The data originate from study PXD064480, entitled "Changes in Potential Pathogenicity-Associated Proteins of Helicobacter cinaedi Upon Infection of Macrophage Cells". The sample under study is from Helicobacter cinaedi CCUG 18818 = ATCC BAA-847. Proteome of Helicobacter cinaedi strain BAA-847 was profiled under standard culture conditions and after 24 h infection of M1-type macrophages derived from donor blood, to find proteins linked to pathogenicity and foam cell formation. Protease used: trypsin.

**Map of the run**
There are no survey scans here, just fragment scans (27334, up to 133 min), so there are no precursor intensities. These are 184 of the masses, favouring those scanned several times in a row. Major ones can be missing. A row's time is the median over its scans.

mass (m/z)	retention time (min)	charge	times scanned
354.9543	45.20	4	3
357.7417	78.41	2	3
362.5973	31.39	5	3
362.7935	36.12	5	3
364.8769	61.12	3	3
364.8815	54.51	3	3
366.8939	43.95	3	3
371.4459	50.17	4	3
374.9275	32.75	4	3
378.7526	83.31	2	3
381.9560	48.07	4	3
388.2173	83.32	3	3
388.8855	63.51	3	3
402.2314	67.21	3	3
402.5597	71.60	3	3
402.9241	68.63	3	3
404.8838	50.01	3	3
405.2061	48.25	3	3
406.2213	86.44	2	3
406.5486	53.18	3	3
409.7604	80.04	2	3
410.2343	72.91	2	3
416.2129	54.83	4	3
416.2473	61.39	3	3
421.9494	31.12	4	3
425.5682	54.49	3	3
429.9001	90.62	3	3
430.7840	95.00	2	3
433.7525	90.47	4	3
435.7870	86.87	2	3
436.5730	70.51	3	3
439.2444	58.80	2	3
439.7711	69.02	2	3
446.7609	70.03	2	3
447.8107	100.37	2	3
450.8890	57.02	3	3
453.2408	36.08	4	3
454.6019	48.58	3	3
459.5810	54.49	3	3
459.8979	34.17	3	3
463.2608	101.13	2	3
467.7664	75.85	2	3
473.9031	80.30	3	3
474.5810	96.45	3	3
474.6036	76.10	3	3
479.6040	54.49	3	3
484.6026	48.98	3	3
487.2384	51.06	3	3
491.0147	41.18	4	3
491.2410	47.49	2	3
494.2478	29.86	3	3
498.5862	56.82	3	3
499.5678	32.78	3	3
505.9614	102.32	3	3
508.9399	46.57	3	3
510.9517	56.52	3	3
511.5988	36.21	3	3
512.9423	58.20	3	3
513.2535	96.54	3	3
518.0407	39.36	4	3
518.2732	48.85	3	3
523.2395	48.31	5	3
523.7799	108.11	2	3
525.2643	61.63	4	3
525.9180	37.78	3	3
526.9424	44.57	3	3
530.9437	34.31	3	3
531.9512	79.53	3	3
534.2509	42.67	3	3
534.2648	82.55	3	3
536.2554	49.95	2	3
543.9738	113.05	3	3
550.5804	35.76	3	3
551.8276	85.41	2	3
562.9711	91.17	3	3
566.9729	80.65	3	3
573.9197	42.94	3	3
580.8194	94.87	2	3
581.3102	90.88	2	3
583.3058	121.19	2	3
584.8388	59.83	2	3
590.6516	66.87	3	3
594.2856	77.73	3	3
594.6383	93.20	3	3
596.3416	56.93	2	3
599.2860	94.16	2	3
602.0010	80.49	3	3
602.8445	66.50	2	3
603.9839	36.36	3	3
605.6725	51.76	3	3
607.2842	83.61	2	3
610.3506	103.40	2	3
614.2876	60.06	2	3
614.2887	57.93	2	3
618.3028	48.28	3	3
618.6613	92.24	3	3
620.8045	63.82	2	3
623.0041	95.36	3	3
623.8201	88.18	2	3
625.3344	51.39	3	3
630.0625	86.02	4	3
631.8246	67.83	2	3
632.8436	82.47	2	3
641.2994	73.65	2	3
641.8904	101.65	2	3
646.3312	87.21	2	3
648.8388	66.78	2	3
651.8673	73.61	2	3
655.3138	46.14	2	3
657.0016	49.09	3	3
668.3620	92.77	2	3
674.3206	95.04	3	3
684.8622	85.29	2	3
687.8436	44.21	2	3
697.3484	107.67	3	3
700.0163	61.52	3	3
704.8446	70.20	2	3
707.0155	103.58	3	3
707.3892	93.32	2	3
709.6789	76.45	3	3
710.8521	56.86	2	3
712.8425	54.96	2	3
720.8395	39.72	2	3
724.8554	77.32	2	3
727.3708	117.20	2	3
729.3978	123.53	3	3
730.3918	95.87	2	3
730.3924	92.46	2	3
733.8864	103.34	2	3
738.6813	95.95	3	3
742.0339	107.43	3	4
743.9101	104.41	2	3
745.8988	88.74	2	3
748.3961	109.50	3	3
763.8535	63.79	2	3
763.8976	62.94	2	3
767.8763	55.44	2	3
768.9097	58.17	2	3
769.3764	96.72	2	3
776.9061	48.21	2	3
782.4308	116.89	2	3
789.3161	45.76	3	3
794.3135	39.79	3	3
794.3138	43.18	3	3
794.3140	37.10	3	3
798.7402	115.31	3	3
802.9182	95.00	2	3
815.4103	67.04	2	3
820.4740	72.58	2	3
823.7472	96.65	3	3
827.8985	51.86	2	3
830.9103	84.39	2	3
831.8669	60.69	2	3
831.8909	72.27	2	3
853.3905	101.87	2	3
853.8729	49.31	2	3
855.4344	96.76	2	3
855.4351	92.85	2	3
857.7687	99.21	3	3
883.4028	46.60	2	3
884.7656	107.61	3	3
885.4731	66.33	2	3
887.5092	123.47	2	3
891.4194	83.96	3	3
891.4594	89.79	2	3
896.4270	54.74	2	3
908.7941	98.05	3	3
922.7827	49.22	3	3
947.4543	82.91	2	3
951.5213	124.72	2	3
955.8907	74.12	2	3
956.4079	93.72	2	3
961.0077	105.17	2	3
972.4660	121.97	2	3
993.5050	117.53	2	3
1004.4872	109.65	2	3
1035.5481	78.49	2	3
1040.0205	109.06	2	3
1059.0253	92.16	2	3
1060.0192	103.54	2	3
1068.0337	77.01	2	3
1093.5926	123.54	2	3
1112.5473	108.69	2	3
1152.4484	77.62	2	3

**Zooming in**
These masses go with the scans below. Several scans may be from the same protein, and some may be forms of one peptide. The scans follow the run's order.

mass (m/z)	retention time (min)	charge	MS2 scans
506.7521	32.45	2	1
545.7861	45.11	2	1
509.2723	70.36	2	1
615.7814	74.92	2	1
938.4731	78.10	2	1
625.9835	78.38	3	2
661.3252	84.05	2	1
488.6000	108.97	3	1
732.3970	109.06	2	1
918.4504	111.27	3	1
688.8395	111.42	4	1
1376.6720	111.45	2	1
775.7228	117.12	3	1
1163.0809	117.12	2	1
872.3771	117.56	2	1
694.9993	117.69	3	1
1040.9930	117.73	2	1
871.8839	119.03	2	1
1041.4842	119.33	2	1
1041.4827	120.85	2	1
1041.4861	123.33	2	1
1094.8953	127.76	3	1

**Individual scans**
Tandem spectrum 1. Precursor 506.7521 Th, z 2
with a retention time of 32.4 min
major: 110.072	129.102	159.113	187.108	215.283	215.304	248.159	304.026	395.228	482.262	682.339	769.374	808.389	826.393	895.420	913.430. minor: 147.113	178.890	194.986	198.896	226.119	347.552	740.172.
Assigned peaks: 147.113 is y1 +K | 248.159 is y2 +T | 395.228 is y3 +F | 482.262 is y4 +S | 682.339 is y6 +AE | 769.374 is y7 +S | 826.393 is y8 +G | 913.430 is y9 +S | 187.108 is b2 +VS | 129.102 is y1-H2O | 808.389 is y8-H2O | 895.420 is y9-H2O | 226.119 is b3-H2O | 159.113 is a2
Candidate peptides:
1. VSGSAESFTK, 0.99
From: Outer membrane protein (HCBAA847_1840, A0AAI8QHQ9)

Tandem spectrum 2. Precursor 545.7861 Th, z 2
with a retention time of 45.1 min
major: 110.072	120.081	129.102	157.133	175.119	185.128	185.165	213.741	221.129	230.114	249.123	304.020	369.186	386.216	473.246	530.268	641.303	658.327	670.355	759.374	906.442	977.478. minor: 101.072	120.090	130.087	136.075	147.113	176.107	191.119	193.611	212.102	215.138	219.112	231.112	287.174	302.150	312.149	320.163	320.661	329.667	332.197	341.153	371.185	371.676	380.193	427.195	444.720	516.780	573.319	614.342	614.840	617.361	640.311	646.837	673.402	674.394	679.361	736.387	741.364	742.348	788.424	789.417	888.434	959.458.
Assigned peaks: 175.119 is y1 +R | 386.216 is y3 +PN | 473.246 is y4 +S | 530.268 is y5 +G | 658.327 is y6 +Q | 329.667 is y6^2+ | 759.374 is y7 +T | 380.193 is y7^2+ | 906.442 is y8 +F | 977.478 is y9 +A | 185.128 is b2 +IA | 332.197 is b3 +F | 369.186 is y3-NH3 | 640.311 is y6-H2O | 641.303 is y6-NH3 | 320.661 is y6-H2O^2+ | 741.364 is y7-H2O | 742.348 is y7-NH3 | 371.185 is y7-H2O^2+ | 371.676 is y7-NH3^2+ | 888.434 is y8-H2O | 444.720 is y8-H2O^2+ | 157.133 is a2 | 191.119 is int. AF-CO | 212.102 is int. PN | 219.112 is int. AF | 221.129 is int. FT-CO | 230.114 is int. TQ | 231.112 is int. FT-H2O | 249.123 is int. FT | 302.150 is int. AFT-H2O | 320.163 is int. AFT | 101.072 is immonium Q | 120.081 is immonium F
Candidate peptides:
1. IAFTQGSPNR, 0.99
From: Outer membrane protein (HCBAA847_1840, A0AAI8QHQ9)

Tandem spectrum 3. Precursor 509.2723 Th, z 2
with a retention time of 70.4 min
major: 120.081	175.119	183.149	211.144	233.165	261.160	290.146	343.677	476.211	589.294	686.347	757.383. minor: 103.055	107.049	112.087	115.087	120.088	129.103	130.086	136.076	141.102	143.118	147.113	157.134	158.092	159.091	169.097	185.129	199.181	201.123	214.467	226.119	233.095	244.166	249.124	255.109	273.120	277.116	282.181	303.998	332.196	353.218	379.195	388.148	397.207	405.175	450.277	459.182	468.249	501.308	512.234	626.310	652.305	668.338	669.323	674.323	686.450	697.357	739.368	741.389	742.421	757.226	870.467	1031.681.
Assigned peaks: 175.119 is y1 +R | 290.146 is y2 +D | 405.175 is y3 +D | 476.211 is y4 +A | 589.294 is y5 +I | 686.347 is y6 +P | 343.677 is y6^2+ | 757.383 is y7 +A | 379.195 is y7^2+ | 870.467 is y8 +L | 261.160 is b2 +FL | 332.196 is b3 +A | 158.092 is y1-NH3 | 273.120 is y2-NH3 | 388.148 is y3-NH3 | 459.182 is y4-NH3 | 668.338 is y6-H2O | 669.323 is y6-NH3 | 739.368 is y7-H2O | 233.165 is a2 | 141.102 is int. AP-CO | 157.134 is int. LA-CO | 169.097 is int. AP | 183.149 is int. PI-CO | 185.129 is int. LA | 211.144 is int. PI | 282.181 is int. LAP | 353.218 is int. APIA | 397.207 is int. PIAD | 512.234 is int. PIADD | 112.087 is immonium R-NH3 | 120.081 is immonium F
Candidate peptides:
1. FLAPIADDR, 0.99
From: Outer membrane protein (HCBAA847_1840, A0AAI8QHQ9)

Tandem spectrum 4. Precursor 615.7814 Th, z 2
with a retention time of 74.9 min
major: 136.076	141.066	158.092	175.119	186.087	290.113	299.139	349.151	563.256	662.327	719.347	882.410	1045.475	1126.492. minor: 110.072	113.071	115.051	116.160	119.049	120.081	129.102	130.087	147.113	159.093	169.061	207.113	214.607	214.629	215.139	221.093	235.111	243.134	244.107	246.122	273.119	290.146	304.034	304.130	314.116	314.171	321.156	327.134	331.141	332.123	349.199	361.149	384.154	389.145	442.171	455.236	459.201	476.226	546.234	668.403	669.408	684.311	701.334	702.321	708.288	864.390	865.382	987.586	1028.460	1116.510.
Assigned peaks: 175.119 is y1 +R | 290.146 is y2 +D | 476.226 is y3 +W | 563.256 is y4 +S | 662.327 is y5 +V | 719.347 is y6 +G | 882.410 is y7 +Y | 1045.475 is y8 +Y | 1116.510 is y9 +A | 186.087 is b2 +NA | 349.151 is b3 +Y | 273.119 is y2-NH3 | 459.201 is y3-NH3 | 546.234 is y4-NH3 | 701.334 is y6-H2O | 702.321 is y6-NH3 | 865.382 is y7-NH3 | 169.061 is b2-NH3 | 331.141 is b3-H2O | 332.123 is b3-NH3 | 158.092 is a2 | 321.156 is a3 | 221.093 is int. YG | 299.139 is int. YY-CO | 327.134 is int. YY | 384.154 is int. YYG | 389.145 is int. SWD | 136.076 is immonium Y | 159.093 is immonium W
Candidate peptides:
1. NAYYGVSWDR, 0.99
From: Outer membrane protein (HCBAA847_1840, A0AAI8QHQ9)

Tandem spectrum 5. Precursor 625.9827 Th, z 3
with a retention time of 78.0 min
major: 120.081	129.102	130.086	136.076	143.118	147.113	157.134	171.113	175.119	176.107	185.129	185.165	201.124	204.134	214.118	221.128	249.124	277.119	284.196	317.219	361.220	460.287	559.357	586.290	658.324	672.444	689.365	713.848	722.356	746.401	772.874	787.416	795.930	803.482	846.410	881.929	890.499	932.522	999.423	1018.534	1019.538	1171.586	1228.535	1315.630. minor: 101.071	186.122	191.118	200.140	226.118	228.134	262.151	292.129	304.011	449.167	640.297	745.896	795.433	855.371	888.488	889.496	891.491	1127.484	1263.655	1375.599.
Compared with scan 2, this peptide measures about 785.37 Da heavier. The peaks in common include scan 2's b2. Shifted by that mass, divided by the ion's charge: scan 2's y3 to 1171.586 (y10 here), y5 to 1315.630 (y12 here), y6^2+ to 722.356 (y13^2+ here), y7^2+ to 772.874 (y14^2+ here).
Assigned peaks: 147.113 is y1 +K | 204.134 is y2 +G | 317.219 is y3 +I | 689.365 is y6 +WGE | 1171.586 is y10 | 1315.630 is y12 +GS | 658.324 is y12^2+ | 722.356 is y13^2+ +Q | 772.874 is y14^2+ +T | 846.410 is y15^2+ +F | 881.929 is y16^2+ +A | 185.129 is b2 +IA | 129.102 is y1-H2O | 130.086 is y1-NH3 | 186.122 is y2-H2O | 157.134 is a2 | 143.118 is int. IG-CO | 171.113 is int. IG | 221.128 is int. FT-CO | 249.124 is int. FT | 101.071 is immonium Q | 120.081 is immonium F
Candidate peptides:
1. IAFTQGSPNRDWGEIGK, 0.99
From: Outer membrane protein (HCBAA847_1840, A0AAI8QHQ9)

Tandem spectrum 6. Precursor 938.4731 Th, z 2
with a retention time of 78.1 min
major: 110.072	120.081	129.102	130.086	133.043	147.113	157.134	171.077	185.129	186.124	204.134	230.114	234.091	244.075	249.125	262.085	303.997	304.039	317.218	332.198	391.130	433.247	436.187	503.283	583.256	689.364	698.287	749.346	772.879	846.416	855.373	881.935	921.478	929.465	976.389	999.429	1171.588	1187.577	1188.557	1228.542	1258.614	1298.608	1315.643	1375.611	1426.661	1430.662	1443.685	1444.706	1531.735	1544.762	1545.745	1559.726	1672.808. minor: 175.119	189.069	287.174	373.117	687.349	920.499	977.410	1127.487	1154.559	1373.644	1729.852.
The same neutral mass as scan 5, at another charge and at about the same time. Shared peaks include scan 5's y2, y3, y6, y10, y12, y14^2+, y15^2+ and y16^2+.
Assigned peaks: 147.113 is y1 +K | 204.134 is y2 +G | 317.218 is y3 +I | 503.283 is y5 +GE | 689.364 is y6 +W | 1171.588 is y10 | 1258.614 is y11 +S | 1315.643 is y12 +G | 1443.685 is y13 +Q | 1544.762 is y14 +T | 772.879 is y14^2+ | 846.416 is y15^2+ +F | 881.935 is y16^2+ +A | 185.129 is b2 +IA | 332.198 is b3 +F | 433.247 is b4 +T | 1187.577 is b11 | 1373.644 is b12 +W | 1430.662 is b13 +G | 1559.726 is b14 +E | 1672.808 is b15 +I | 1729.852 is b16 +G | 129.102 is y1-H2O | 130.086 is y1-NH3 | 186.124 is y2-H2O | 1154.559 is y10-NH3 | 1298.608 is y12-NH3 | 1426.661 is y13-NH3 | 687.349 is b7-H2O | 157.134 is a2 | 1531.735 is a14 | 929.465 is prec-H2O^2+ | 230.114 is int. TQ | 249.125 is int. FT | 120.081 is immonium F
Candidate peptides:
1. IAFTQGSPNRDWGEIGK, 0.99
From: Outer membrane protein (HCBAA847_1840, A0AAI8QHQ9)

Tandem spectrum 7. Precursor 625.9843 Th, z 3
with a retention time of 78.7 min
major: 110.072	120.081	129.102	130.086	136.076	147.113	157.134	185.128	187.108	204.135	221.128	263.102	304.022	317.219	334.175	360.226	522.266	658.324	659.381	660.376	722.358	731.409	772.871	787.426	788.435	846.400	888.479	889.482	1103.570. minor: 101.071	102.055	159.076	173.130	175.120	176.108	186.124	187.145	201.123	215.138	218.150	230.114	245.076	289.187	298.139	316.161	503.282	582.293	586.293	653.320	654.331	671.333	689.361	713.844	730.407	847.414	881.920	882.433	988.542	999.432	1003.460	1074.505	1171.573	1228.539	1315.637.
Same neutral mass as scan 6, in a different charge state. Shared peaks include that scan's y3, y5, y6, y10, y12, y14^2+, y15^2+ and y16^2+.
Assigned peaks: 147.113 is y1 +K | 204.135 is y2 +G | 317.219 is y3 +I | 503.282 is y5 +GE | 689.361 is y6 +W | 1171.573 is y10 | 586.293 is y10^2+ | 1315.637 is y12 +GS | 658.324 is y12^2+ | 722.358 is y13^2+ +Q | 772.871 is y14^2+ +T | 846.400 is y15^2+ +F | 881.920 is y16^2+ +A | 185.128 is b2 +IA | 129.102 is y1-H2O | 130.086 is y1-NH3 | 186.124 is y2-H2O | 187.108 is y2-NH3 | 713.844 is y13-NH3^2+ | 157.134 is a2 | 101.071 is immonium Q | 102.055 is immonium E | 120.081 is immonium F
Candidate peptides:
1. IAFTQGSPNRDWGEIGK, 0.99
From: Outer membrane protein (HCBAA847_1840, A0AAI8QHQ9)

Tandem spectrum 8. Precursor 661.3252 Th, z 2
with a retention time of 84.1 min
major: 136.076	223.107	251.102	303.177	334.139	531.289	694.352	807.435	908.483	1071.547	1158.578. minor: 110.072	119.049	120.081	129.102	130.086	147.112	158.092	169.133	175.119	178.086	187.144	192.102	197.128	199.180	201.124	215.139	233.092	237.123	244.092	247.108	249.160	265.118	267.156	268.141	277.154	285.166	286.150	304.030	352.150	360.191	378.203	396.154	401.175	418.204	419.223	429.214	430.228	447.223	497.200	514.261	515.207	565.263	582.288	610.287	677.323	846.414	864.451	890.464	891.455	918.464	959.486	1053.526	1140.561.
Assigned peaks: 175.119 is y1 +R | 303.177 is y2 +Q | 418.204 is y3 +D | 531.289 is y4 +I | 694.352 is y5 +Y | 807.435 is y6 +L | 908.483 is y7 +T | 1071.547 is y8 +Y | 1158.578 is y9 +S | 251.102 is b2 +YS | 158.092 is y1-NH3 | 285.166 is y2-H2O | 286.150 is y2-NH3 | 401.175 is y3-NH3 | 514.261 is y4-NH3 | 677.323 is y5-NH3 | 890.464 is y7-H2O | 891.455 is y7-NH3 | 1053.526 is y8-H2O | 1140.561 is y9-H2O | 233.092 is b2-H2O | 396.154 is b3-H2O | 497.200 is b4-H2O | 610.287 is b5-H2O | 223.107 is a2 | 187.144 is int. TL-CO | 197.128 is int. TL-H2O | 215.139 is int. TL | 237.123 is int. YT-CO | 244.092 is int. DQ | 247.108 is int. YT-H2O | 249.160 is int. LY-CO | 265.118 is int. YT | 277.154 is int. LY | 334.139 is int. SYT-H2O | 352.150 is int. SYT | 360.191 is int. YTL-H2O | 378.203 is int. YTL | 136.076 is immonium Y
Candidate peptides:
1. YSYTLYIDQR, 0.99
From: Outer membrane protein (HCBAA847_1840, A0AAI8QHQ9)

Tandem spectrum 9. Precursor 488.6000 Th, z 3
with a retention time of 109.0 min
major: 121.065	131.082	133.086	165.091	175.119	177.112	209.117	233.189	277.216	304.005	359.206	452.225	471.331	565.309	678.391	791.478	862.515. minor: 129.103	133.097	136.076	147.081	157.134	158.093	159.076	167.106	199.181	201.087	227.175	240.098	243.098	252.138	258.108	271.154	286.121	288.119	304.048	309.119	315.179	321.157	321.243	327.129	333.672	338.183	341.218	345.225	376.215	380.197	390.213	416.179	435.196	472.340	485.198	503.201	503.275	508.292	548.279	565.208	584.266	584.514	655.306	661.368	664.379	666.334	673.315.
Assigned peaks: 175.119 is y1 +R | 338.183 is y2 +Y | 452.225 is y3 +N | 565.309 is y4 +L | 678.391 is y5 +L | 791.478 is y6 +L | 862.515 is y7 +A | 159.076 is b2 +SA | 288.119 is b3 +E | 416.179 is b4 +Q | 673.315 is b7 +SVA | 158.093 is y1-NH3 | 321.157 is y2-NH3 | 435.196 is y3-NH3 | 548.279 is y4-NH3 | 661.368 is y5-NH3 | 485.198 is b5-H2O | 584.266 is b6-H2O | 655.306 is b7-H2O | 131.082 is a2 | 341.218 is int. LLN | 136.076 is immonium Y
Candidate peptides:
1. SAEQSVALLLNYR, 0.99
From: Outer membrane protein (HCBAA847_1840, A0AAI8QHQ9)

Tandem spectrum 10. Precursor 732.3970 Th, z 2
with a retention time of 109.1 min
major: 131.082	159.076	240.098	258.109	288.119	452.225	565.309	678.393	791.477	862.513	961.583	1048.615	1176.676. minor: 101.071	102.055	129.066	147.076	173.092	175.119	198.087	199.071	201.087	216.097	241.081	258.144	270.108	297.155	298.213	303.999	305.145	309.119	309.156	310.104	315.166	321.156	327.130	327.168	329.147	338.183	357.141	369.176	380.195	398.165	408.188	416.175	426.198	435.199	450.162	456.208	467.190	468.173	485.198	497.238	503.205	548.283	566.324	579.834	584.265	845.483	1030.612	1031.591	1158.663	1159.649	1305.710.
Same neutral mass as scan 9, at another charge and at about the same time. The peaks in common include scan 9's b4, y1, y2, y3, y4, y5, y6 and y7.
Assigned peaks: 175.119 is y1 +R | 338.183 is y2 +Y | 452.225 is y3 +N | 565.309 is y4 +L | 678.393 is y5 +L | 791.477 is y6 +L | 862.513 is y7 +A | 961.583 is y8 +V | 1048.615 is y9 +S | 1176.676 is y10 +Q | 1305.710 is y11 +E | 159.076 is b2 +SA | 288.119 is b3 +E | 416.175 is b4 +Q | 503.205 is b5 +S | 321.156 is y2-NH3 | 435.199 is y3-NH3 | 548.283 is y4-NH3 | 845.483 is y7-NH3 | 1030.612 is y9-H2O | 1031.591 is y9-NH3 | 1158.663 is y10-H2O | 1159.649 is y10-NH3 | 579.834 is y10-H2O^2+ | 270.108 is b3-H2O | 398.165 is b4-H2O | 485.198 is b5-H2O | 584.265 is b6-H2O | 131.082 is a2 | 173.092 is int. AE-CO | 198.087 is int. QS-H2O | 201.087 is int. AE | 216.097 is int. QS | 240.098 is int. EQ-H2O | 258.109 is int. EQ | 258.144 is int. SVA | 297.155 is int. QSV-H2O | 298.213 is int. ALL | 315.166 is int. QSV | 329.147 is int. AEQ | 101.071 is immonium Q | 102.055 is immonium E
Candidate peptides:
1. SAEQSVALLLNYR, 0.99
From: Outer membrane protein (HCBAA847_1840, A0AAI8QHQ9)

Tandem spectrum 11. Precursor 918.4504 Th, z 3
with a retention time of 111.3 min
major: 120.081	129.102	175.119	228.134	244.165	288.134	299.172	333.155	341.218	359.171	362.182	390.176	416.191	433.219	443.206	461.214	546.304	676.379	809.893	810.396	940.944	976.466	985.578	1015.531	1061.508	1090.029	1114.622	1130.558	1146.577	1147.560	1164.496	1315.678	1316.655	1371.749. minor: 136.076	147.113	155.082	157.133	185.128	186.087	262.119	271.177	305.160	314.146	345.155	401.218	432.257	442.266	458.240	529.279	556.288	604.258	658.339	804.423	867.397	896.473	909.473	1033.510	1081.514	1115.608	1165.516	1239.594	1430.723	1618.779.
Assigned peaks: 175.119 is y1 +R | 432.257 is y4 +SAV | 676.379 is y6 +PF | 804.423 is y7 +Q | 1015.531 is y9 +PN | 1130.558 is y10 +D | 1315.678 is y12 +GK | 658.339 is y12^2+ | 1430.723 is y13 +D | 1618.779 is y15 +ST | 809.893 is y15^2+ | 867.397 is y16^2+ +D | 940.944 is y17^2+ +F | 976.466 is y18^2+ +A | 1061.508 is y20^2+ +GL | 1090.029 is y21^2+ +G | 1146.577 is y22^2+ +I | 333.155 is b4 | 390.176 is b5 +G | 461.214 is b6 +A | 1081.514 is y21-NH3^2+ | 443.206 is b6-H2O | 556.288 is b7-H2O | 305.160 is a4 | 362.182 is a5 | 433.219 is a6 | 157.133 is int. AI-CO | 185.128 is int. AI | 186.087 is int. GGA | 228.134 is int. IGG | 262.119 is int. GFG | 299.172 is int. GGAI | 341.218 is int. IGGL | 120.081 is immonium F | 810.396 is y15^2+ iso1
Candidate peptides:
1. AGFGGAIGGLAFDSTDGKDPNQPFSAVR as its M+1 isotope, 0.99
From: Outer membrane protein (HCBAA847_1840, A0AAI8QHQ9)

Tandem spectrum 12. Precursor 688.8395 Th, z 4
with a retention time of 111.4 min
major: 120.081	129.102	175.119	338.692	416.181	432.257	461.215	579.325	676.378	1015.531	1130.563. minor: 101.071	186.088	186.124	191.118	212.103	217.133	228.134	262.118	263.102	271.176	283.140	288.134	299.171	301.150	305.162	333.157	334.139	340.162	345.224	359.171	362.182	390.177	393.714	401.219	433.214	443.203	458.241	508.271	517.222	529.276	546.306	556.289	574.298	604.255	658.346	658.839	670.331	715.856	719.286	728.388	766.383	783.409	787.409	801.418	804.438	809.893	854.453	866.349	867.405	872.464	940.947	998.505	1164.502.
Assigned peaks: 175.119 is y1 +R | 345.224 is y3 +AV | 432.257 is y4 +S | 579.325 is y5 +F | 676.378 is y6 +P | 338.692 is y6^2+ | 804.438 is y7 +Q | 1015.531 is y9 +PN | 508.271 is y9^2+ | 1130.563 is y10 +D | 658.346 is y12^2+ +GK | 715.856 is y13^2+ +D | 766.383 is y14^2+ +T | 809.893 is y15^2+ +S | 867.405 is y16^2+ +D | 940.947 is y17^2+ +F | 333.157 is b4 | 390.177 is b5 +G | 461.215 is b6 +A | 574.298 is b7 +I | 872.464 is b11 | 787.409 is y7-NH3 | 393.714 is y7-H2O^2+ | 998.505 is y9-NH3 | 443.203 is b6-H2O | 556.289 is b7-H2O | 670.331 is b9-H2O | 783.409 is b10-H2O | 854.453 is b11-H2O | 101.071 is a2 | 305.162 is a4 | 362.182 is a5 | 546.306 is a7 | 186.088 is int. GGA | 186.124 is int. GK | 212.103 is int. PN | 228.134 is int. IGG | 262.118 is int. GFG | 263.102 is int. FD | 299.171 is int. GGAI | 301.150 is int. DGK | 334.139 is int. AFD | 340.162 is int. PNQ | 416.181 is int. DGKD | 120.081 is immonium F
Candidate peptides:
1. AGFGGAIGGLAFDSTDGKDPNQPFSAVR, 0.99
From: Outer membrane protein (HCBAA847_1840, A0AAI8QHQ9)

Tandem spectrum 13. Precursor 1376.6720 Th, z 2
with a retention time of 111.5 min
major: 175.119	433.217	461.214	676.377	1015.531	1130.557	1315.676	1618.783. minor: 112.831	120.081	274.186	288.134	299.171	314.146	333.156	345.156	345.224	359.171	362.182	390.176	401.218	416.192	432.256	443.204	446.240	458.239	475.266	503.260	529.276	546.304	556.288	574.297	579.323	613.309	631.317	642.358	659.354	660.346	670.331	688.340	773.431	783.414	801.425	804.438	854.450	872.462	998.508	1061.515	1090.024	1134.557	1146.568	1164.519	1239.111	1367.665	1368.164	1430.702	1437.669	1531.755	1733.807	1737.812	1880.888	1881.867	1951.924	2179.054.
The same neutral mass as scan 12, at another charge and at about the same time. Shared peaks include that scan's y1, y3, y4, y5, y6, y7, y9 and y10.
Assigned peaks: 175.119 is y1 +R | 274.186 is y2 +V | 345.224 is y3 +A | 432.256 is y4 +S | 579.323 is y5 +F | 676.377 is y6 +P | 804.438 is y7 +Q | 1015.531 is y9 +PN | 1130.557 is y10 +D | 1315.676 is y12 +GK | 1430.702 is y13 +D | 1531.755 is y14 +T | 1618.783 is y15 +S | 1733.807 is y16 +D | 1880.888 is y17 +F | 1951.924 is y18 +A | 1061.515 is y20^2+ +GL | 2179.054 is y21 +G | 1090.024 is y21^2+ | 1146.568 is y22^2+ +I | 1239.111 is y25^2+ +GGA | 333.156 is b4 | 390.176 is b5 +G | 461.214 is b6 +A | 574.297 is b7 +I | 631.317 is b8 +G | 688.340 is b9 +G | 801.425 is b10 +L | 872.462 is b11 +A | 1134.557 is b13 +FD | 1437.669 is b16 +STD | 1737.812 is b19 +GKD | 659.354 is y6-NH3 | 998.508 is y9-NH3 | 443.204 is b6-H2O | 556.288 is b7-H2O | 613.309 is b8-H2O | 670.331 is b9-H2O | 783.414 is b10-H2O | 854.450 is b11-H2O | 362.182 is a5 | 433.217 is a6 | 546.304 is a7 | 660.346 is a9 | 773.431 is a10 | 1367.665 is prec-H2O^2+ | 1368.164 is prec-NH3^2+ | 299.171 is int. GGAI | 120.081 is immonium F
Candidate peptides:
1. AGFGGAIGGLAFDSTDGKDPNQPFSAVR, 0.99
From: Outer membrane protein (HCBAA847_1840, A0AAI8QHQ9)

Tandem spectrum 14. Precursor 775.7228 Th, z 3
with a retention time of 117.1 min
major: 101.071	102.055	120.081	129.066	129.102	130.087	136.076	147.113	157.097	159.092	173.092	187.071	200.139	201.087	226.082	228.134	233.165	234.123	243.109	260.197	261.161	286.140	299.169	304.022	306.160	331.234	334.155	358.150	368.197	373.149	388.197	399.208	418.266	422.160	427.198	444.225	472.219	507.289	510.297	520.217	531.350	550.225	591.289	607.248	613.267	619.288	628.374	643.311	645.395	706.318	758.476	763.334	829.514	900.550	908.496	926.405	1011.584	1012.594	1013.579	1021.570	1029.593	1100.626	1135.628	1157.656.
Assigned peaks: 147.113 is y1 +K | 260.197 is y2 +L | 331.234 is y3 +A | 418.266 is y4 +S | 531.350 is y5 +I | 645.395 is y6 +N | 758.476 is y7 +L | 829.514 is y8 +A | 900.550 is y9 +A | 1029.593 is y10 +E | 1100.626 is y11 +A | 1157.656 is y12 +G | 157.097 is b2 +VG | 286.140 is b3 +E | 472.219 is b4 +W | 619.288 is b5 +F | 706.318 is b6 +S | 763.334 is b7 +G | 926.405 is b8 +Y | 130.087 is y1-NH3 | 1011.584 is y10-H2O | 129.102 is a2 | 444.225 is a4 | 591.289 is a5 | 129.066 is int. GA | 173.092 is int. AE-CO | 187.071 is int. GE | 200.139 is int. LN-CO | 201.087 is int. AE | 228.134 is int. LN | 243.109 is int. NQ | 299.169 is int. ALN | 306.160 is int. WF-CO | 334.155 is int. WF | 373.149 is int. GEW | 520.217 is int. GEWF | 101.071 is immonium Q | 102.055 is immonium E | 120.081 is immonium F | 136.076 is immonium Y | 159.092 is immonium W
Candidate peptides:
1. VGEWFSGYNQGAEAALNISALK, 0.99
From: Outer membrane protein (HCBAA847_1840, A0AAI8QHQ9)

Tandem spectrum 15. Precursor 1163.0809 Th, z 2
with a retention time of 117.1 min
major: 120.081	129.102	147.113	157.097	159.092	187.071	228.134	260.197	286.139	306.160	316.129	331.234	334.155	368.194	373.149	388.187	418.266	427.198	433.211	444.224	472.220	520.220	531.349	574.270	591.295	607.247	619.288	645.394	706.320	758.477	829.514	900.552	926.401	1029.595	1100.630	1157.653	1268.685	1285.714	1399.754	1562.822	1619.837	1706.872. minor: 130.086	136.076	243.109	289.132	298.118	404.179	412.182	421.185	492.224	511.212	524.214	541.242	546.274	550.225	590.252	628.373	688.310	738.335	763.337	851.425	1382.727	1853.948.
Same neutral mass as scan 14, at another charge and at about the same time. Shared peaks include scan 14's y5, y6, y7, y8, y9, y10, y11 and y12.
Assigned peaks: 147.113 is y1 +K | 260.197 is y2 +L | 331.234 is y3 +A | 418.266 is y4 +S | 531.349 is y5 +I | 645.394 is y6 +N | 758.477 is y7 +L | 829.514 is y8 +A | 900.552 is y9 +A | 1029.595 is y10 +E | 1100.630 is y11 +A | 1157.653 is y12 +G | 1285.714 is y13 +Q | 1399.754 is y14 +N | 1562.822 is y15 +Y | 1619.837 is y16 +G | 1706.872 is y17 +S | 1853.948 is y18 +F | 157.097 is b2 +VG | 286.139 is b3 +E | 472.220 is b4 +W | 619.288 is b5 +F | 706.320 is b6 +S | 763.337 is b7 +G | 926.401 is b8 +Y | 130.086 is y1-NH3 | 1268.685 is y13-NH3 | 1382.727 is y14-NH3 | 688.310 is b6-H2O | 129.102 is a2 | 444.224 is a4 | 591.295 is a5 | 187.071 is int. GE | 228.134 is int. LN | 243.109 is int. NQ | 298.118 is int. EW-H2O | 306.160 is int. WF-CO | 316.129 is int. EW | 334.155 is int. WF | 373.149 is int. GEW | 421.185 is int. WFS | 520.220 is int. GEWF | 120.081 is immonium F | 136.076 is immonium Y | 159.092 is immonium W
Candidate peptides:
1. VGEWFSGYNQGAEAALNISALK, 0.99
From: Outer membrane protein (HCBAA847_1840, A0AAI8QHQ9)

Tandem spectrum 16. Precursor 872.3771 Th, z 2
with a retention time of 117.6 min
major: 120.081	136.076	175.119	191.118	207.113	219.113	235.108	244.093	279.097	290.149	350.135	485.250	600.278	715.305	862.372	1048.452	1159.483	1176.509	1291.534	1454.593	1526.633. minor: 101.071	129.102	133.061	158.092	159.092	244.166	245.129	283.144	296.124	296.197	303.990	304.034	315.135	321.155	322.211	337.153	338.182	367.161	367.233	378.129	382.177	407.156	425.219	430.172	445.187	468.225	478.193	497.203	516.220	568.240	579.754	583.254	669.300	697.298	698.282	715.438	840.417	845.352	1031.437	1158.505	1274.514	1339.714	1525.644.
Assigned peaks: 175.119 is y1 +R | 338.182 is y2 +Y | 485.250 is y3 +F | 600.278 is y4 +D | 715.305 is y5 +N[+0.9840] | 862.372 is y6 +F | 1048.452 is y7 +W | 1176.509 is y8 +Q | 1291.534 is y9 +D | 1454.593 is y10 +Y | 1525.644 is y11 +A | 219.113 is b2 +AF | 290.149 is b3 +A | 568.240 is b5 +YD | 158.092 is y1-NH3 | 321.155 is y2-NH3 | 468.225 is y3-NH3 | 583.254 is y4-NH3 | 697.298 is y5-H2O | 698.282 is y5-NH3 | 845.352 is y6-NH3 | 516.220 is y7-NH3^2+ | 1158.505 is y8-H2O | 1159.483 is y8-NH3 | 579.754 is y8-H2O^2+ | 1274.514 is y9-NH3 | 191.118 is a2 | 207.113 is int. AY-CO | 235.108 is int. AY | 244.093 is int. DQ | 279.097 is int. YD | 350.135 is int. AYD | 378.129 is int. FN[+0.9840]D | 382.177 is int. FAY | 407.156 is int. YDQ | 430.172 is int. DQW | 478.193 is int. AYDQ | 497.203 is int. FAYD | 101.071 is immonium Q | 120.081 is immonium F | 136.076 is immonium Y | 159.092 is immonium W
Candidate peptides:
1. AFAYDQWFN[+0.9840]DFYR, 0.99
From: Outer membrane protein (HCBAA847_1840, A0AAI8QHQ9)

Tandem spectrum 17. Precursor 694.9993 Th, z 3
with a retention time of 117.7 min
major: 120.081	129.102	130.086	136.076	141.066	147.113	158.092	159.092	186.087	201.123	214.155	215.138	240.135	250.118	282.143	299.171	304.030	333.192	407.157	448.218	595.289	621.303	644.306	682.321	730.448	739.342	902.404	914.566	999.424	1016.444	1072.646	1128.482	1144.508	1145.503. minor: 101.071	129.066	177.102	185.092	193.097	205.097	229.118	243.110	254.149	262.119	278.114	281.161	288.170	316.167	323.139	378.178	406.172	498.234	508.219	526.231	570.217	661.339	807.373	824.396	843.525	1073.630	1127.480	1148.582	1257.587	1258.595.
Assigned peaks: 147.113 is y1 +K | 333.192 is y2 +W | 448.218 is y3 +D | 595.289 is y4 +F | 682.321 is y5 +S | 739.342 is y6 +G | 902.404 is y7 +Y | 1016.444 is y8 +N | 1144.508 is y10 +GA | 1257.587 is y11 +L | 186.087 is b2 +NA | 299.171 is b3 +I | 661.339 is b7 | 824.396 is b8 +Y | 129.102 is y1-H2O | 130.086 is y1-NH3 | 316.167 is y2-NH3 | 999.424 is y8-NH3 | 1127.480 is y10-NH3 | 281.161 is b3-H2O | 282.143 is b3-NH3 | 644.306 is b7-NH3 | 807.373 is b8-NH3 | 158.092 is a2 | 101.071 is int. GA-CO | 129.066 is int. GA | 177.102 is int. GF-CO | 205.097 is int. GF | 215.138 is int. IT | 243.110 is int. GAN | 250.118 is int. NY-CO | 262.119 is int. GFG | 278.114 is int. NY | 406.172 is int. GANY | 407.157 is int. GSFD | 120.081 is immonium F | 136.076 is immonium Y | 159.092 is immonium W | 1128.482 is y10-NH3 iso1 | 1145.503 is y10 iso1 | 1258.595 is y11 iso1
Candidate peptides:
1. NAITGFGYLGANYGSFDWK as its M+2 isotope, 0.99
From: Outer membrane protein (HCBAA847_1840, A0AAI8QHQ9)

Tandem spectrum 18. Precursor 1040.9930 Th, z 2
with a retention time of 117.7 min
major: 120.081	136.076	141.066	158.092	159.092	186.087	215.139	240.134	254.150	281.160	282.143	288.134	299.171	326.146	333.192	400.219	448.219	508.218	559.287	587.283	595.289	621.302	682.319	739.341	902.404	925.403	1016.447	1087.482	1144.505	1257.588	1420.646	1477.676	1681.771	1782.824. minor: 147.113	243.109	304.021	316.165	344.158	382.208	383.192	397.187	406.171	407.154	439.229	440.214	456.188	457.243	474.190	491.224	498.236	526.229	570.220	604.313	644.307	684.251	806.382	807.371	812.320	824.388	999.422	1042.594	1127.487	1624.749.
Assigned peaks: 147.113 is y1 +K | 333.192 is y2 +W | 448.219 is y3 +D | 595.289 is y4 +F | 682.319 is y5 +S | 739.341 is y6 +G | 902.404 is y7 +Y | 1016.447 is y8 +N | 1087.482 is y9 +A | 1144.505 is y10 +G | 1257.588 is y11 +L | 1420.646 is y12 +Y | 1477.676 is y13 +G | 1624.749 is y14 +F | 1681.771 is y15 +G | 1782.824 is y16 +T | 186.087 is b2 +NA | 299.171 is b3 +I | 400.219 is b4 +T | 457.243 is b5 +G | 604.313 is b6 +F | 824.388 is b8 +GY | 316.165 is y2-NH3 | 999.422 is y8-NH3 | 1127.487 is y10-NH3 | 281.160 is b3-H2O | 282.143 is b3-NH3 | 382.208 is b4-H2O | 383.192 is b4-NH3 | 439.229 is b5-H2O | 440.214 is b5-NH3 | 587.283 is b6-NH3 | 644.307 is b7-NH3 | 806.382 is b8-H2O | 807.371 is b8-NH3 | 158.092 is a2 | 215.139 is int. IT | 243.109 is int. GAN | 406.171 is int. GANY | 407.154 is int. GSFD | 120.081 is immonium F | 136.076 is immonium Y | 159.092 is immonium W
Candidate peptides:
1. NAITGFGYLGANYGSFDWK, 0.99
From: Outer membrane protein (HCBAA847_1840, A0AAI8QHQ9)

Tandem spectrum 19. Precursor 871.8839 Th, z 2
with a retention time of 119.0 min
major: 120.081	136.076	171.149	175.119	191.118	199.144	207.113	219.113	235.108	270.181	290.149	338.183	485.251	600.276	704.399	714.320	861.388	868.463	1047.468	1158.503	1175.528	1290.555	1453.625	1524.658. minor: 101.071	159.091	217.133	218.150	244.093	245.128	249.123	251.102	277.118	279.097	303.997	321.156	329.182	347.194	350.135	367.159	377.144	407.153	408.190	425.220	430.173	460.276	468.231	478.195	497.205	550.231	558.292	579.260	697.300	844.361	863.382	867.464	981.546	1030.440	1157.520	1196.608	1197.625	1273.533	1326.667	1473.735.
Relative to scan 16, this peptide measures about 0.99 Da lighter. Recurring here: that scan's b2, b3, y1, y2, y3 and y4. Moved by the same mass: scan 16's y5 to 714.320, y6 to 861.388, y7 to 1047.468, y8 to 1175.528, y9 to 1290.555.
Assigned peaks: 175.119 is y1 +R | 338.183 is y2 +Y | 485.251 is y3 +F | 600.276 is y4 +D | 714.320 is y5 +N | 861.388 is y6 +F | 1047.468 is y7 +W | 1175.528 is y8 +Q | 1290.555 is y9 +D | 1453.625 is y10 +Y | 1524.658 is y11 +A | 219.113 is b2 +AF | 290.149 is b3 +A | 321.156 is y2-NH3 | 697.300 is y5-NH3 | 844.361 is y6-NH3 | 1030.440 is y7-NH3 | 1157.520 is y8-H2O | 1158.503 is y8-NH3 | 579.260 is y8-H2O^2+ | 1273.533 is y9-NH3 | 550.231 is b5-H2O | 191.118 is a2 | 207.113 is int. AY-CO | 235.108 is int. AY | 244.093 is int. DQ | 251.102 is int. YD-CO | 279.097 is int. YD | 350.135 is int. AYD | 377.144 is int. FND | 407.153 is int. YDQ | 430.173 is int. DQW | 478.195 is int. AYDQ | 497.205 is int. FAYD | 101.071 is immonium Q | 120.081 is immonium F | 136.076 is immonium Y | 159.091 is immonium W
Candidate peptides:
1. AFAYDQWFNDFYR, 0.99
From: Outer membrane protein (HCBAA847_1840, A0AAI8QHQ9)

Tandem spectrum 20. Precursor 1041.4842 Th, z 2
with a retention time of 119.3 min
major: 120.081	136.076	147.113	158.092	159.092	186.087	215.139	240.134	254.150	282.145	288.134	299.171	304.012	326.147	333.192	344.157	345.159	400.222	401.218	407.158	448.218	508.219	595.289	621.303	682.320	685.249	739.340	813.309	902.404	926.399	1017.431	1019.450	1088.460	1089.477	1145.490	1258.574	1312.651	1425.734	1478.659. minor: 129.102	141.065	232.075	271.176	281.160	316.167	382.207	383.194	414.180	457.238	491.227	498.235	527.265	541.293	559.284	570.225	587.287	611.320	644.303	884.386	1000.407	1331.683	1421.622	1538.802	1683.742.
Compared with scan 18, the neutral mass is about 0.98 Da heavier. The peaks in common include that scan's b5, y1, y2, y3, y4, y5, y6 and y7. Moved by the same mass: that scan's y8 to 1017.431, y9 to 1088.460, y10 to 1145.490, y11 to 1258.574, y13 to 1478.659.
Assigned peaks: 147.113 is y1 +K | 333.192 is y2 +W | 448.218 is y3 +D | 595.289 is y4 +F | 682.320 is y5 +S | 739.340 is y6 +G | 902.404 is y7 +Y | 1017.431 is y8 +N[+0.9840] | 1088.460 is y9 +A | 1145.490 is y10 +G | 1258.574 is y11 +L | 1478.659 is y13 +GY | 186.087 is b2 +NA | 299.171 is b3 +I | 400.222 is b4 +T | 457.238 is b5 +G | 129.102 is y1-H2O | 316.167 is y2-NH3 | 884.386 is y7-H2O | 1000.407 is y8-NH3 | 281.160 is b3-H2O | 282.145 is b3-NH3 | 382.207 is b4-H2O | 383.194 is b4-NH3 | 587.287 is b6-NH3 | 644.303 is b7-NH3 | 158.092 is a2 | 271.176 is a3 | 215.139 is int. IT | 407.158 is int. GAN[+0.9840]Y | 120.081 is immonium F | 136.076 is immonium Y | 159.092 is immonium W
Candidate peptides:
1. NAITGFGYLGAN[+0.9840]YGSFDWK, 0.99
From: Outer membrane protein (HCBAA847_1840, A0AAI8QHQ9)

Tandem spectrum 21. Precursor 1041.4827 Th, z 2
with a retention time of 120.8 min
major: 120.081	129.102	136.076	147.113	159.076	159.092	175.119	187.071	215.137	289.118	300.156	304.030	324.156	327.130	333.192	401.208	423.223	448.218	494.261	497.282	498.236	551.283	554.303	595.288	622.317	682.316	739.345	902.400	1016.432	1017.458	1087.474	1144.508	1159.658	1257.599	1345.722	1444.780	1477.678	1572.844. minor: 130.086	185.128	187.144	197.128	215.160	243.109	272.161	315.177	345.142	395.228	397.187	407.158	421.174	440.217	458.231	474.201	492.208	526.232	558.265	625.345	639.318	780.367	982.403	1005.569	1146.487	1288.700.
Same precursor as scan 20, but 2 min later. A modification may sit on another residue here, which would move the fragments between the two sites. Shared peaks include scan 20's y1, y2, y3, y4, y5, y6 and y7.
Assigned peaks: 147.113 is y1 +K | 333.192 is y2 +W | 448.218 is y3 +D | 595.288 is y4 +F | 682.316 is y5 +S | 739.345 is y6 +G | 902.400 is y7 +Y | 1016.432 is y8 +N | 1087.474 is y9 +A | 1144.508 is y10 +G | 1257.599 is y11 +L | 1477.678 is y13 +GY | 187.071 is b2 +N[+0.9840]A | 300.156 is b3 +I | 401.208 is b4 +T | 458.231 is b5 +G | 129.102 is y1-H2O | 130.086 is y1-NH3 | 440.217 is b5-H2O | 159.076 is a2 | 272.161 is a3 | 185.128 is int. AI | 187.144 is int. IT-CO | 197.128 is int. IT-H2O | 215.137 is int. IT | 243.109 is int. GAN | 407.158 is int. GSFD | 120.081 is immonium F | 136.076 is immonium Y | 159.092 is immonium W
Candidate peptides:
1. N[+0.9840]AITGFGYLGANYGSFDWK, 0.98
From: Outer membrane protein (HCBAA847_1840, A0AAI8QHQ9)

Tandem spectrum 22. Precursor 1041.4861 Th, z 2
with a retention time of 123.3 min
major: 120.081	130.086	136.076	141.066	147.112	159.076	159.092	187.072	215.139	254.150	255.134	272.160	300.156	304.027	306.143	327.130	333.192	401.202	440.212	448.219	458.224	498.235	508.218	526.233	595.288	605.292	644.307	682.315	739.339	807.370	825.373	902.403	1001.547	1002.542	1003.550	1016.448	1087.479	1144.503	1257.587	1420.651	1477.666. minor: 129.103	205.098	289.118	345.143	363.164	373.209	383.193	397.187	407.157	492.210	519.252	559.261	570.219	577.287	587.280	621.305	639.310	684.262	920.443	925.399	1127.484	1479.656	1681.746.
The same precursor as scan 20, but 4 min later. A modification may sit on another residue here, which would move the fragments between the two sites. Recurring here: that scan's y1, y2, y3, y4, y5, y6 and y7.
Assigned peaks: 147.112 is y1 +K | 333.192 is y2 +W | 448.219 is y3 +D | 595.288 is y4 +F | 682.315 is y5 +S | 739.339 is y6 +G | 902.403 is y7 +Y | 1016.448 is y8 +N | 1087.479 is y9 +A | 1144.503 is y10 +G | 1257.587 is y11 +L | 1420.651 is y12 +Y | 1477.666 is y13 +G | 1681.746 is y15 +GF | 187.072 is b2 +N[+0.9840]A | 300.156 is b3 +I | 401.202 is b4 +T | 458.224 is b5 +G | 605.292 is b6 +F | 825.373 is b8 +GY | 129.103 is y1-H2O | 130.086 is y1-NH3 | 1127.484 is y10-NH3 | 383.193 is b4-H2O | 440.212 is b5-H2O | 587.280 is b6-H2O | 644.307 is b7-H2O | 807.370 is b8-H2O | 920.443 is b9-H2O | 159.076 is a2 | 272.160 is a3 | 373.209 is a4 | 205.098 is int. GF | 215.139 is int. IT | 306.143 is int. TGF | 363.164 is int. TGFG | 407.157 is int. GSFD | 120.081 is immonium F | 136.076 is immonium Y | 159.092 is immonium W
Candidate peptides:
1. N[+0.9840]AITGFGYLGANYGSFDWK, 0.99
From: Outer membrane protein (HCBAA847_1840, A0AAI8QHQ9)

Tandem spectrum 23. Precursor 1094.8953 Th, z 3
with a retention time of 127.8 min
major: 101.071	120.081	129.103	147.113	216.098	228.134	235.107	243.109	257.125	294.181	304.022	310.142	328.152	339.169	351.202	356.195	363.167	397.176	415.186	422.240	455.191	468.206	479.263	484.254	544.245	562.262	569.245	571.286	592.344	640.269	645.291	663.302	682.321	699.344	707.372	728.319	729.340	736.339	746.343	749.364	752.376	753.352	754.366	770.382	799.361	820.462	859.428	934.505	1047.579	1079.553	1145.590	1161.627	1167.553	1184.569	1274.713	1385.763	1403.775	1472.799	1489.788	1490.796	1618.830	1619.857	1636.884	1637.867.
Assigned peaks: 147.113 is y1 +K | 294.181 is y2 +F | 351.202 is y3 +G | 422.240 is y4 +A | 479.263 is y5 +G | 592.344 is y6 +L | 707.372 is y7 +D | 820.462 is y8 +L | 934.505 is y9 +N | 1047.579 is y10 +L | 1161.627 is y11 +N | 1274.713 is y12 +L | 1489.788 is y14 +SQ | 1636.884 is y15 +F | 228.134 is b2 +LN | 356.195 is b3 +Q | 484.254 is b4 +Q | 571.286 is b5 +S | 699.344 is b7 +GA | 770.382 is b8 +A | 1184.569 is b12 | 129.103 is y1-H2O | 1385.763 is y13-NH3 | 1472.799 is y14-NH3 | 1619.857 is y15-NH3 | 339.169 is b3-NH3 | 682.321 is b7-NH3 | 752.376 is b8-H2O | 753.352 is b8-NH3 | 216.098 is int. QS | 235.107 is int. SF | 243.109 is int. NQ | 257.125 is int. QQ | 310.142 is int. PTE-H2O | 328.152 is int. PTE | 363.167 is int. FSQ | 415.186 is int. PTES | 663.302 is int. PTESFT | 101.071 is immonium Q | 120.081 is immonium F | 1490.796 is y14 iso1
Candidate peptides:
1. LNQQSGAAPTESFTTIFSQLNLNLDLGAGFK, 0.99
From: Outer membrane protein (HCBAA847_1840, A0AAI8QHQ9)

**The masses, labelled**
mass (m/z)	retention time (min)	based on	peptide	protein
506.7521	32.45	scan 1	VSGSAESFTK	Outer membrane protein (A0AAI8QHQ9)
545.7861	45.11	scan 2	IAFTQGSPNR	Outer membrane protein (A0AAI8QHQ9)
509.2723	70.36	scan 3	FLAPIADDR	Outer membrane protein (A0AAI8QHQ9)
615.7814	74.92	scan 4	NAYYGVSWDR	Outer membrane protein (A0AAI8QHQ9)
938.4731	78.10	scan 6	IAFTQGSPNRDWGEIGK	Outer membrane protein (A0AAI8QHQ9)
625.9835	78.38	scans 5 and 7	IAFTQGSPNRDWGEIGK	Outer membrane protein (A0AAI8QHQ9)
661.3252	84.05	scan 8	YSYTLYIDQR	Outer membrane protein (A0AAI8QHQ9)
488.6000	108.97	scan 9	SAEQSVALLLNYR	Outer membrane protein (A0AAI8QHQ9)
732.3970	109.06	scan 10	SAEQSVALLLNYR	Outer membrane protein (A0AAI8QHQ9)
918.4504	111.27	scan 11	AGFGGAIGGLAFDSTDGKDPNQPFSAVR as its M+1 isotope	Outer membrane protein (A0AAI8QHQ9)
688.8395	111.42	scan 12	AGFGGAIGGLAFDSTDGKDPNQPFSAVR	Outer membrane protein (A0AAI8QHQ9)
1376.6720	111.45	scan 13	AGFGGAIGGLAFDSTDGKDPNQPFSAVR	Outer membrane protein (A0AAI8QHQ9)
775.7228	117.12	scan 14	VGEWFSGYNQGAEAALNISALK	Outer membrane protein (A0AAI8QHQ9)
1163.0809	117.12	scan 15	VGEWFSGYNQGAEAALNISALK	Outer membrane protein (A0AAI8QHQ9)
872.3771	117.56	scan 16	AFAYDQWFN[+0.9840]DFYR	Outer membrane protein (A0AAI8QHQ9)
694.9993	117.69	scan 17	NAITGFGYLGANYGSFDWK as its M+2 isotope	Outer membrane protein (A0AAI8QHQ9)
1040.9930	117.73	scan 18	NAITGFGYLGANYGSFDWK	Outer membrane protein (A0AAI8QHQ9)
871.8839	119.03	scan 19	AFAYDQWFNDFYR	Outer membrane protein (A0AAI8QHQ9)
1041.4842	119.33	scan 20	NAITGFGYLGAN[+0.9840]YGSFDWK	Outer membrane protein (A0AAI8QHQ9)
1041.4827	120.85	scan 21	N[+0.9840]AITGFGYLGANYGSFDWK	Outer membrane protein (A0AAI8QHQ9)
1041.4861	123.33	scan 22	N[+0.9840]AITGFGYLGANYGSFDWK	Outer membrane protein (A0AAI8QHQ9)
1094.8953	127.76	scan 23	LNQQSGAAPTESFTTIFSQLNLNLDLGAGFK	Outer membrane protein (A0AAI8QHQ9)

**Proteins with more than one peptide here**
- Scans 1, 2, 3, 4, 5, 6, 7, 8, 9, 10, 11, 12, 13, 14, 15, 16, 17, 18, 19, 20, 21, 22 and 23: 12 peptides of Outer membrane protein (HCBAA847_1840, A0AAI8QHQ9). These scans cover residues 25-34, 42-110, 146-167, 177-189, 256-291, 344-362 and 373-385 of its 445 residues.